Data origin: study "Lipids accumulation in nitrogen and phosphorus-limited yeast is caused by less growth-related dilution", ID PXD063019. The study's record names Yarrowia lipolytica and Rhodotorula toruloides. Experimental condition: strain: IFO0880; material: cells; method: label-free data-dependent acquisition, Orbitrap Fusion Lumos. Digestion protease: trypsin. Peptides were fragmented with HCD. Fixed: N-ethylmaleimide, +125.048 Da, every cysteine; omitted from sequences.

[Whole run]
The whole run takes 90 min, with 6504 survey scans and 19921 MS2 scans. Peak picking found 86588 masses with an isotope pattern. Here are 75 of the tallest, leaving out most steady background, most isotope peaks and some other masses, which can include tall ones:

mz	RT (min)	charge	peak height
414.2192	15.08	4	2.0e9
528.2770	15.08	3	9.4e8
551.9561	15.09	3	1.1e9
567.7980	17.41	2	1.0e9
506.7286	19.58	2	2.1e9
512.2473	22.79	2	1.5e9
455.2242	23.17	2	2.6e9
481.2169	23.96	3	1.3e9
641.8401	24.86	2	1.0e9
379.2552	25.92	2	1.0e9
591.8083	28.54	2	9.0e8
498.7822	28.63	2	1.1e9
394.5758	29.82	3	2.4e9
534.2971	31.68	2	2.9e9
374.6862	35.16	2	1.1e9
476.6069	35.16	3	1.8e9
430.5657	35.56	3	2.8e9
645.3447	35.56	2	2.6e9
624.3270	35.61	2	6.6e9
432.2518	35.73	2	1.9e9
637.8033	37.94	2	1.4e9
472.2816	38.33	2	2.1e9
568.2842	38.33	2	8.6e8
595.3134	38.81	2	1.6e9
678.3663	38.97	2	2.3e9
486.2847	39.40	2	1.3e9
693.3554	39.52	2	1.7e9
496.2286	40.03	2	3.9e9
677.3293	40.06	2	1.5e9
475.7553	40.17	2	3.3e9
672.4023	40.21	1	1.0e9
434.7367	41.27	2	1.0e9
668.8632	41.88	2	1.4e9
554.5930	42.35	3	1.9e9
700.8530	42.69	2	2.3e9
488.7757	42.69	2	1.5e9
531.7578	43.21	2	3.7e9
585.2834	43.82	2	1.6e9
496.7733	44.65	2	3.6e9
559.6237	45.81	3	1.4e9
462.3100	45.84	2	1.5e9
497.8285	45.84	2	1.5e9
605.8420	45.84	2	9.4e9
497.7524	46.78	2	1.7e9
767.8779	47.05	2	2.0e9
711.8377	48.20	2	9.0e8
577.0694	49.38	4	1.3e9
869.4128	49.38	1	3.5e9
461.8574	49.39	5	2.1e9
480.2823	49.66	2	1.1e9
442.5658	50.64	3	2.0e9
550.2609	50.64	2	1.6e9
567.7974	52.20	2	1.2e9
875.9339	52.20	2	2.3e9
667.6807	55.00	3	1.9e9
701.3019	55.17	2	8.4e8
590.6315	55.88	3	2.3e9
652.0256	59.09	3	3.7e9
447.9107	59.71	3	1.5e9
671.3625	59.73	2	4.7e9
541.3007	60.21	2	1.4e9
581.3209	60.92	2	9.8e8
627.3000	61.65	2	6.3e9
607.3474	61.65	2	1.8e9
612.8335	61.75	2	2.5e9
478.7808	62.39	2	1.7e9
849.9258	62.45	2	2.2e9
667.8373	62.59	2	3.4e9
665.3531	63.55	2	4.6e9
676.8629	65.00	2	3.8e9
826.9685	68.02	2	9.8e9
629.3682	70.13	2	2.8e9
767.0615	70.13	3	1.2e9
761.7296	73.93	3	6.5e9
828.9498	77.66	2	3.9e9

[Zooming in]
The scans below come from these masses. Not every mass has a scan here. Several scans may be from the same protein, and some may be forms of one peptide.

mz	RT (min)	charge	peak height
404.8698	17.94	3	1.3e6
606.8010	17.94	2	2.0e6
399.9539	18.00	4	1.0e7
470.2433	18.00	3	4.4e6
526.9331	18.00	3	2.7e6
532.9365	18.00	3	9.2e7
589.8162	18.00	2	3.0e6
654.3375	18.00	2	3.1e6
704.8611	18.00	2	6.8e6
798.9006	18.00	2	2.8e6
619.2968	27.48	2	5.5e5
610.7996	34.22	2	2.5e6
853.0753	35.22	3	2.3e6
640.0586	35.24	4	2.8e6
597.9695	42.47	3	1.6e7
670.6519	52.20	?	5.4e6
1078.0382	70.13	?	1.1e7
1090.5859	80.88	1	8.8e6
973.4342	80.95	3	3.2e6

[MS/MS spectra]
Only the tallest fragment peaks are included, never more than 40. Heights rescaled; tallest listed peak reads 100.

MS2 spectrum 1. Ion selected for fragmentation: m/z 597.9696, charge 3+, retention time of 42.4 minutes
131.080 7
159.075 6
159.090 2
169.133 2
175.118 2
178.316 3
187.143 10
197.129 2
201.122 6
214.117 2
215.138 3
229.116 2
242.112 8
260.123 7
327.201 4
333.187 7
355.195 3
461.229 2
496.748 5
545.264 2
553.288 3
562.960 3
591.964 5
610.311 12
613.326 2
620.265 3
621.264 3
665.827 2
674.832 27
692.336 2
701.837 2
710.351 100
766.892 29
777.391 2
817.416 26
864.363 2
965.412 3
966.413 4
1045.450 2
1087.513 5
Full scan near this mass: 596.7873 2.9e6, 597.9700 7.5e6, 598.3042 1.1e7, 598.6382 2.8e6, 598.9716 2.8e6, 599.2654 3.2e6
Ranked matches:
1. SATIAENIAYGRPDASR (prob. 99%)
Marked peaks:
131.080,a2
159.075,b2
175.118,y1
187.143,internal TI-CO
197.129,internal TI-H2O
215.138,internal TI
242.112,b3-H2O
260.123,b3
333.187,y3
355.195,b4-H2O
461.229,y8++
496.748,y9++
545.264,y5
553.288,y10++
591.964,parent-H2O+++
610.311,y11++
665.827,y12-H2O++
674.832,y12++
701.837,y13-NH3++
710.351,y13++
766.892,y14++
817.416,y15++

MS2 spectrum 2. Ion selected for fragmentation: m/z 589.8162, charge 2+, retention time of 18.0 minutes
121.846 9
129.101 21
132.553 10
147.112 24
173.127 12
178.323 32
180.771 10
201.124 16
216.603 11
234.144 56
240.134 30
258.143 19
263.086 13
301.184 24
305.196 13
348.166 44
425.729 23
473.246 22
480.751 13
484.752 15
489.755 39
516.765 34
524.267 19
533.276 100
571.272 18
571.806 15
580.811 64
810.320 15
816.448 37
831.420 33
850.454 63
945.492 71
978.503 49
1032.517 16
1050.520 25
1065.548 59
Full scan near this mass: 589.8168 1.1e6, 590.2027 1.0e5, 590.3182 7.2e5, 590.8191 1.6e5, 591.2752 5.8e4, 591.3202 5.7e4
Ranked matches:
1. ISGAPRPHESK (prob. 99%)
Marked peaks:
129.101,y1-H2O
147.112,y1
173.127,a2
201.124,b2
234.144,y2
240.134,b3-H2O
258.143,b3
425.729,y7++
473.246,b9++
480.751,y9-H2O++
489.755,y9++
516.765,b10++
524.267,y10-H2O++
533.276,y10++
580.811,parent-H2O++
816.448,b8
850.454,y7
945.492,b9
978.503,y9
1032.517,b10
1065.548,y10

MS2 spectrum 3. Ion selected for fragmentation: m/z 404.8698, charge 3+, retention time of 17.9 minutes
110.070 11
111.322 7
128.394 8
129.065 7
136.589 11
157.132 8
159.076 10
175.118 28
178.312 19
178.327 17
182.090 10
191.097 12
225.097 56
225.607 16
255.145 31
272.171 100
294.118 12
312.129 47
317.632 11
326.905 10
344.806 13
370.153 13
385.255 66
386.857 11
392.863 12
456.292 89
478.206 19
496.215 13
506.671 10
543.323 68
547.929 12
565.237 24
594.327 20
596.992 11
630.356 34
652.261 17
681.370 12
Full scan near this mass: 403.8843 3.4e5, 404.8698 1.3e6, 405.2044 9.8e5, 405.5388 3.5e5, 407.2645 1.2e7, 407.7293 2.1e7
Ranked matches:
1. SHSPSSSSALPR (prob. 99%)
Marked peaks:
110.070,Imm-H
136.589,y2++
159.076,internal SA
175.118,y1
225.097,b2
255.145,y2-NH3
272.171,y2
294.118,b3-H2O
312.129,b3
370.153,b8-H2O++
385.255,y3
456.292,y4
478.206,b5-H2O
496.215,b5
543.323,y5
565.237,b6-H2O
630.356,y6
652.261,b7-H2O

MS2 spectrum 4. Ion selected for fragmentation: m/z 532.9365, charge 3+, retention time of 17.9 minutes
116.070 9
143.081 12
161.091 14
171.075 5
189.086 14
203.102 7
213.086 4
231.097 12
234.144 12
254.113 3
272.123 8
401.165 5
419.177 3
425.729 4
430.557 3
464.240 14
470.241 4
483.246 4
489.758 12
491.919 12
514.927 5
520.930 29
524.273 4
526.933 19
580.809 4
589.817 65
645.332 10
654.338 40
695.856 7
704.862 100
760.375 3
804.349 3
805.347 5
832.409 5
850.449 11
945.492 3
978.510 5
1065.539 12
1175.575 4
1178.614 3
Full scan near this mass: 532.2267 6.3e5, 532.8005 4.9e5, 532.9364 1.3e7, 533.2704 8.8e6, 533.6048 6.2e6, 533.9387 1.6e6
Compared with scan 2, the neutral mass is about 418.17 Da heavier. The two peak together, so the shorter may have broken off the longer in the ion source. Recurring here: scan 2's y2, y7, y7++, y9, y9++ and y10.
Ranked matches:
1. STTEISGAPRPHESK (prob. 99%)
Marked peaks:
161.091,a2
171.075,b2-H2O
189.086,b2
203.102,internal TT
213.086,internal TE-H2O
231.097,internal TE
234.144,y2
272.123,b3-H2O
401.165,b4-H2O
419.177,b4
425.729,y7++
470.241,y13+++
489.758,y9++
524.273,y10-H2O++
526.933,parent-H2O+++
580.809,y11-H2O++
589.817,y11++
645.332,y12-H2O++
654.338,y12++
695.856,y13-H2O++
704.862,y13++
850.449,y7
978.510,y9
1065.539,y10
1178.614,y11

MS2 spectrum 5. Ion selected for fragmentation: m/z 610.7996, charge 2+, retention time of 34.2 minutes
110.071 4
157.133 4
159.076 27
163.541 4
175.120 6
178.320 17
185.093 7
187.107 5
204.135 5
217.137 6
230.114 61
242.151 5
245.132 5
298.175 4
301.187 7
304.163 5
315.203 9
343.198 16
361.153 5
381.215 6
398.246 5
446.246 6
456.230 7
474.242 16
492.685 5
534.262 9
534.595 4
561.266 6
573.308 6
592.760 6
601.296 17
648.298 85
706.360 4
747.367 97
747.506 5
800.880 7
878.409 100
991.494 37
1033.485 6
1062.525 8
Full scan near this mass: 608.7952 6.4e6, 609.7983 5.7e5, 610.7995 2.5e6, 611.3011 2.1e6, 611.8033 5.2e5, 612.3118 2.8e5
Ranked matches:
1. TGALMVSQEER (prob. 99%)
Marked peaks:
159.076,b2
175.120,y1
187.107,internal VS
217.137,internal LM-CO
230.114,b3
242.151,internal GAL
245.132,internal LM
304.163,y2
315.203,a4
343.198,b4
446.246,a5
456.230,b5-H2O
474.242,b5
561.266,y4
573.308,b6
648.298,y5
747.367,y6
878.409,y7
991.494,y8
1062.525,y9

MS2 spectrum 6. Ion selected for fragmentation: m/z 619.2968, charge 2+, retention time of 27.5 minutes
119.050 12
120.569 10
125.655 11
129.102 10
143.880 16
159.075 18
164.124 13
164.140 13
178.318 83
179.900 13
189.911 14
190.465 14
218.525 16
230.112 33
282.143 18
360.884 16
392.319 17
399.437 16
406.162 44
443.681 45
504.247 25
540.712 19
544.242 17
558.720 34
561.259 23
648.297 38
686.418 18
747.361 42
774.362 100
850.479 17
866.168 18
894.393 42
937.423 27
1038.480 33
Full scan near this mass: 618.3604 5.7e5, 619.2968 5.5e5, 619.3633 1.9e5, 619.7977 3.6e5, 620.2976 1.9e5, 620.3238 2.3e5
Ranked matches:
1. TGALM[Oxidation]VSQEER picked at isotope +1 (prob. 99%)
Marked peaks:
159.075,b2
230.112,b3
504.247,y8++
544.242,y4-NH3
561.259,y4
648.297,y5
747.361,y6
894.393,y7

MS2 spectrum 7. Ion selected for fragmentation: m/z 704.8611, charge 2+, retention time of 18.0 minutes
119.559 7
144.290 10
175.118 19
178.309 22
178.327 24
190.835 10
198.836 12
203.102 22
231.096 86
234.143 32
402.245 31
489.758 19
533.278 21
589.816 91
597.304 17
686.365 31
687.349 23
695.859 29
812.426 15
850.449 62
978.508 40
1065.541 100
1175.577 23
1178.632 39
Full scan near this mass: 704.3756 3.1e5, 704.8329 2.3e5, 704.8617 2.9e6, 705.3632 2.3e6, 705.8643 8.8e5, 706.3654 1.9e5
Compared with scan 4, this peptide measures about 188.08 Da lighter. The two peak together, so the shorter may have broken off the longer in the ion source. Shared peaks include that scan's y2, y7, y9, y9++, y10, y11 and y11++. Shifted by that mass: scan 4's b4 to 231.096 (b2 here).
Ranked matches:
1. TEISGAPRPHESK (prob. 99%)
Marked peaks:
203.102,a2
231.096,b2
234.143,y2
489.758,y9++
533.278,y10++
589.816,y11++
597.304,y5
695.859,parent-H2O++
812.426,b8
850.449,y7
978.508,y9
1065.541,y10
1175.577,b11
1178.632,y11

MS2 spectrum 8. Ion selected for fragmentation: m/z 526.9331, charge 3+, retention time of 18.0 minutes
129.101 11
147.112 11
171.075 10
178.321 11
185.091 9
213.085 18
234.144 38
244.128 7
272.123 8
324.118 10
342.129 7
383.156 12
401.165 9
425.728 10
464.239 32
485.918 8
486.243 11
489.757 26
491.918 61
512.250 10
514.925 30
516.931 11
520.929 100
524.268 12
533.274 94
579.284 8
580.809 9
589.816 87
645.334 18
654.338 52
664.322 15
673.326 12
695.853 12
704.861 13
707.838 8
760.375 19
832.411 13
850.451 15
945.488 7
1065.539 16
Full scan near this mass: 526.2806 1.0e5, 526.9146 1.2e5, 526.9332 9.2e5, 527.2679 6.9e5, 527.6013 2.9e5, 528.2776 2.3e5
Ranked matches:
1. ST[Dehydrated]TEISGAPRPHESK (prob. 40%)
2. S[Dehydrated]TTEISGAPRPHESK (prob. 25%)
3. STT[Dehydrated]EISGAPRPHESK (prob. 10%)
4. STTE[Dehydrated]ISGAPRPHESK (prob. 10%)
Marked peaks under the best match:
129.101,y1-H2O
147.112,y1
171.075,b2
185.091,internal T[Dehydrated]T
234.144,y2
244.128,a3
272.123,b3
383.156,b4-H2O
401.165,b4
425.728,y7++
489.757,y9++
520.929,parent-H2O+++
524.268,y10-H2O++
533.274,y10++
579.284,y5-H2O
580.809,y11-H2O++
589.816,y11++
645.334,y12-H2O++
654.338,y12++
664.322,b13-H2O++
673.326,b13++
695.853,y13-H2O++
704.861,y13++
707.838,b14-H2O++
850.451,y7
1065.539,y10

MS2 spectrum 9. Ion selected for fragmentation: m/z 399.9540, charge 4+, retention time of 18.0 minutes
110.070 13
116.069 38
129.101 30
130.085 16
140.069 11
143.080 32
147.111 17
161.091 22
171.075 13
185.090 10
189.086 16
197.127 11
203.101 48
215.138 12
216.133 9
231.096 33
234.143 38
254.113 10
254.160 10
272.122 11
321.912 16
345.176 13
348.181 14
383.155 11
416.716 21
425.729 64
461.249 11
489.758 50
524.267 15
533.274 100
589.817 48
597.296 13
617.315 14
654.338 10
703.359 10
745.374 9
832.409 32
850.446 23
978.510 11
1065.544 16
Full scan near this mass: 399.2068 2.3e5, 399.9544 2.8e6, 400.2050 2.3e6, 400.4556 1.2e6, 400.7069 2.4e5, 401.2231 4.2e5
Same neutral mass as scan 4, in a different charge state and at about the same time. Recurring here: scan 4's y2, y7, y7++, y9, y9++, y10, y11++ and y12++.
Ranked matches:
1. STTEISGAPRPHESK (prob. 99%)
Marked peaks:
110.070,Imm-H
129.101,y1-H2O
130.085,y1-NH3
147.111,y1
161.091,a2
171.075,b2-H2O
185.090,internal TT-H2O
189.086,b2
203.101,internal TT
216.133,y2-H2O
231.096,internal TE
234.143,y2
254.160,internal PR
272.122,b3-H2O
345.176,y3-H2O
425.729,y7++
461.249,y8++
489.758,y9++
524.267,y10-H2O++
533.274,y10++
589.817,y11++
597.296,y5
617.315,internal PRPHE
654.338,y12++
850.446,y7
978.510,y9
1065.544,y10

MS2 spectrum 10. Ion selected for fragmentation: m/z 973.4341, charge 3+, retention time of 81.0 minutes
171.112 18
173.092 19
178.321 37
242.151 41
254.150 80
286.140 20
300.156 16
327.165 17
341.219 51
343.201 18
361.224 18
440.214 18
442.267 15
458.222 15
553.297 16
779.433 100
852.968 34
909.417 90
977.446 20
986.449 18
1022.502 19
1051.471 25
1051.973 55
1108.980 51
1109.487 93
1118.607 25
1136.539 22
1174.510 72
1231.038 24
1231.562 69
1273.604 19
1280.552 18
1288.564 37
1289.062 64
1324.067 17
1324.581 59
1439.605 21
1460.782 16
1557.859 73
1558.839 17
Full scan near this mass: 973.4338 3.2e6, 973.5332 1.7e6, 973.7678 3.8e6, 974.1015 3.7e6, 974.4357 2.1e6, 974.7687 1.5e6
Ranked matches:
1. ATVADLMDMQNCNLHNLPENYQMK (prob. 90%)
Marked peaks:
171.112,internal VA
173.092,b2
254.150,b3-H2O
286.140,internal VAD
300.156,internal ADL
343.201,b4
440.214,b5-H2O
458.222,b5
553.297,b6-H2O
909.417,y7
977.446,y15-NH3++
1022.502,y8
1051.471,y16++
1051.973,y16++ M+1
1108.980,y17++
1109.487,b19-H2O++
1136.539,y9
1174.510,y18++
1231.038,y19++
1273.604,y10
1288.564,y20++
1289.062,y20++ M+1
1324.067,y21++

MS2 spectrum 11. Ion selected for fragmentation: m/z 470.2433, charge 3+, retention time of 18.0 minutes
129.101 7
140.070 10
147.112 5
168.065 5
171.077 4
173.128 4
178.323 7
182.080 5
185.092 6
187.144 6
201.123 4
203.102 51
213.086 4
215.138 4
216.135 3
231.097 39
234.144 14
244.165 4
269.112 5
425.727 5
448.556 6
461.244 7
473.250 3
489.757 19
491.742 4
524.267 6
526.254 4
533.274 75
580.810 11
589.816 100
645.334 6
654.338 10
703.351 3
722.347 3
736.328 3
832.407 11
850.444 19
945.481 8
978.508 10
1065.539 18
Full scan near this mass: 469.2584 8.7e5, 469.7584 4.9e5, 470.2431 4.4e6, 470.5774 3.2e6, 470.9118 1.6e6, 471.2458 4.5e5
The same neutral mass as scan 7, in a different charge state and at about the same time. Recurring here: that scan's b2, y2, y7, y9, y9++, y10, y10++ and y11++.
Ranked matches:
1. TEISGAPRPHESK (prob. 99%)
Marked peaks:
129.101,y1-H2O
147.112,y1
173.128,internal IS-CO
201.123,internal IS
203.102,a2
213.086,b2-H2O
216.135,y2-H2O
231.097,b2
234.144,y2
425.727,y7++
461.244,y8++
489.757,y9++
524.267,y10-H2O++
533.274,y10++
580.810,y11-H2O++
589.816,y11++
645.334,y12-H2O++
654.338,y12++
850.444,y7
978.508,y9
1065.539,y10

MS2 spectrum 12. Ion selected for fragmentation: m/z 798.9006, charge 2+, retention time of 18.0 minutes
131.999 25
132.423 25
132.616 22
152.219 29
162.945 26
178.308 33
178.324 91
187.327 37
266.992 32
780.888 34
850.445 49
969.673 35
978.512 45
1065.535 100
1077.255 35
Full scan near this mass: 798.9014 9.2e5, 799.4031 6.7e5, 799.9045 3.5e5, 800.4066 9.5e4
Same neutral mass as scan 9, at another charge and at about the same time. Shared peaks include that scan's y7, y9 and y10.
Ranked matches:
1. STTEISGAPRPHESK (prob. 60%)
Marked peaks:
850.445,y7
978.512,y9
1065.535,y10

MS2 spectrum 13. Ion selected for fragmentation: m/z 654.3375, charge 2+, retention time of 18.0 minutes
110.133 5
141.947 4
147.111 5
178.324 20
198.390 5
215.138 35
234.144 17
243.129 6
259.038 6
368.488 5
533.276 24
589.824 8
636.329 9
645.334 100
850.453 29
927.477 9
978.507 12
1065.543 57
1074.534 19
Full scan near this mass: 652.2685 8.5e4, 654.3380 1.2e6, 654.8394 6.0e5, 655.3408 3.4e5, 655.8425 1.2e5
Compared with scan 7, this peptide measures about 101.05 Da lighter. The two peak together, so the shorter may have broken off the longer in the ion source. Shared peaks include scan 7's y2, y7, y9, y10, y10++ and y11++. Moved by the same mass: scan 7's b11 to 1074.534 (b10 here).
Ranked matches:
1. EISGAPRPHESK (prob. 99%)
Marked peaks:
147.111,y1
215.138,a2
234.144,y2
243.129,b2
533.276,y10++
589.824,y11++
645.334,parent-H2O++
850.453,y7
927.477,b9-H2O
978.507,y9
1065.543,y10
1074.534,b10

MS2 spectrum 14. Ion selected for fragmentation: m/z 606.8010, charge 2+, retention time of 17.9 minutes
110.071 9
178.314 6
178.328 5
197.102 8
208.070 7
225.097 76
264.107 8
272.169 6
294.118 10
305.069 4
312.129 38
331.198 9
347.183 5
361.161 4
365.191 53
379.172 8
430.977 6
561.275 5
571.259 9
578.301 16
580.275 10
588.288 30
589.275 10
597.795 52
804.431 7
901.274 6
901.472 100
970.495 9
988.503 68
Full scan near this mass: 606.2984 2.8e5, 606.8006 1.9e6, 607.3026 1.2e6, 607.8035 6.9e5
Same neutral mass as scan 3, in a different charge state and at about the same time. Shared peaks include scan 3's b2, b3 and y2.
Ranked matches:
1. SHSPSSSSALPR (prob. 90%)
Marked peaks:
110.071,Imm-H
197.102,a2
225.097,b2
272.169,y2
294.118,b3-H2O
312.129,b3
597.795,parent-H2O++
901.472,y9
970.495,y10-H2O
988.503,y10

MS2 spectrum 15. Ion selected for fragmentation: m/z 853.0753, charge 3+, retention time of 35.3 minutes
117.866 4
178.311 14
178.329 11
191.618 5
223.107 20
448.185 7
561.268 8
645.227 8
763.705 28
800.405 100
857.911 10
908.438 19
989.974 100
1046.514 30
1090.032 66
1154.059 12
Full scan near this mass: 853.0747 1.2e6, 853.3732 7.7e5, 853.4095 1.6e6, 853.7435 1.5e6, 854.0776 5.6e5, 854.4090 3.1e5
Ranked matches:
1. SYQSIYTDPSTRPSHAASISSSSK (prob. 90%)
Marked peaks:
223.107,a2
448.185,b4-H2O
561.268,b5-H2O
800.405,y16++
857.911,y17++
908.438,y18++
989.974,y19++
1046.514,y20++
1090.032,y21++
1154.059,y22++

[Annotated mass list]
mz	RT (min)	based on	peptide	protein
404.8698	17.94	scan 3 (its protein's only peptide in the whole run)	SHSPSSSSALPR	BY PROTMAP: gi|342319019|gb|EGU10971.1| Proteophosphoglycan ppg4 [Rhodotorula glutinis ATCC 204091] (A0A0K3CNX1) (rests on one peptide)
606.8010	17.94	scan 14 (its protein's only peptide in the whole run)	SHSPSSSSALPR	BY PROTMAP: gi|342319019|gb|EGU10971.1| Proteophosphoglycan ppg4 [Rhodotorula glutinis ATCC 204091] (A0A0K3CNX1) (rests on one peptide)
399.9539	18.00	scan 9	STTEISGAPRPHESK	BY PROTMAP: gi|472587257|gb|EMS24756.1| ABC transporter [Rhodosporidium toruloides NP11] gi|647401184|emb|CDR47255.1| RHTO0S14e01134g1_1 [Rhodosporidium toruloides] (A0A0K3CA36)
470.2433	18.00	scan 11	TEISGAPRPHESK	BY PROTMAP: gi|472587257|gb|EMS24756.1| ABC transporter [Rhodosporidium toruloides NP11] gi|647401184|emb|CDR47255.1| RHTO0S14e01134g1_1 [Rhodosporidium toruloides] (A0A0K3CA36)
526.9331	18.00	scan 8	ST[Dehydrated]TEISGAPRPHESK (site uncertain)	BY PROTMAP: gi|472587257|gb|EMS24756.1| ABC transporter [Rhodosporidium toruloides NP11] gi|647401184|emb|CDR47255.1| RHTO0S14e01134g1_1 [Rhodosporidium toruloides] (A0A0K3CA36)
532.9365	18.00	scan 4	STTEISGAPRPHESK	BY PROTMAP: gi|472587257|gb|EMS24756.1| ABC transporter [Rhodosporidium toruloides NP11] gi|647401184|emb|CDR47255.1| RHTO0S14e01134g1_1 [Rhodosporidium toruloides] (A0A0K3CA36)
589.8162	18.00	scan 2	ISGAPRPHESK	BY PROTMAP: gi|472587257|gb|EMS24756.1| ABC transporter [Rhodosporidium toruloides NP11] gi|647401184|emb|CDR47255.1| RHTO0S14e01134g1_1 [Rhodosporidium toruloides] (A0A0K3CA36)
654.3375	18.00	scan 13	EISGAPRPHESK	BY PROTMAP: gi|472587257|gb|EMS24756.1| ABC transporter [Rhodosporidium toruloides NP11] gi|647401184|emb|CDR47255.1| RHTO0S14e01134g1_1 [Rhodosporidium toruloides] (A0A0K3CA36)
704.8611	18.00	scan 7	TEISGAPRPHESK	BY PROTMAP: gi|472587257|gb|EMS24756.1| ABC transporter [Rhodosporidium toruloides NP11] gi|647401184|emb|CDR47255.1| RHTO0S14e01134g1_1 [Rhodosporidium toruloides] (A0A0K3CA36)
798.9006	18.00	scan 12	STTEISGAPRPHESK (uncertain)	BY PROTMAP: gi|472587257|gb|EMS24756.1| ABC transporter [Rhodosporidium toruloides NP11] gi|647401184|emb|CDR47255.1| RHTO0S14e01134g1_1 [Rhodosporidium toruloides] (A0A0K3CA36), if the peptide is right
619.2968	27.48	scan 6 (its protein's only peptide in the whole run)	TGALM[Oxidation]VSQEER picked at isotope +1	N(6)-L-threonylcarbamoyladenine synthase (A0A0K3CI45) (rests on one peptide)
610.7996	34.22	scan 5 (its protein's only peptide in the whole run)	TGALMVSQEER	N(6)-L-threonylcarbamoyladenine synthase (A0A0K3CI45) (rests on one peptide)
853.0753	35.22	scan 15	SYQSIYTDPSTRPSHAASISSSSK	BY PROTMAP: gi|472585976|gb|EMS23518.1| NADPH:quinone reductase Zn-dependent oxidoreductase [Rhodosporidium toruloides NP11] gi|647395625|emb|CDR37196.1| RHTO0S02e11848g1_1 [Rhodosporidium toruloides] (A0A0K3CDY3)
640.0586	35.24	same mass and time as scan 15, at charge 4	SYQSIYTDPSTRPSHAASISSSSK	BY PROTMAP: gi|472585976|gb|EMS23518.1| NADPH:quinone reductase Zn-dependent oxidoreductase [Rhodosporidium toruloides NP11] gi|647395625|emb|CDR37196.1| RHTO0S02e11848g1_1 [Rhodosporidium toruloides] (A0A0K3CDY3)
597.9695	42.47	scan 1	SATIAENIAYGRPDASR	BY PROTMAP: gi|472587257|gb|EMS24756.1| ABC transporter [Rhodosporidium toruloides NP11] gi|647401184|emb|CDR47255.1| RHTO0S14e01134g1_1 [Rhodosporidium toruloides] (A0A0K3CA36)
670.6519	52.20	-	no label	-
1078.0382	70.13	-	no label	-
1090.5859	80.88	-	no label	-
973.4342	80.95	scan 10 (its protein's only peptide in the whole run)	ATVADLMDMQNCNLHNLPENYQMK	Acyl-CoA N-acyltransferase (A0A2T0AA75) (rests on one peptide)

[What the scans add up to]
- Scans 1, 2, 4, 7, 8, 9, 11 and 13: 5 peptides of BY PROTMAP: gi|472587257|gb|EMS24756.1| ABC transporter [Rhodosporidium toruloides NP11] gi|647401184|emb|CDR47255.1| RHTO0S14e01134g1_1 [Rhodosporidium toruloides] (FGENESH: predicted gene_2.547, A0A0K3CA36). These scans cover residues 238-252 and 588-604 of its 757 residues. Scan 12 may belong here too.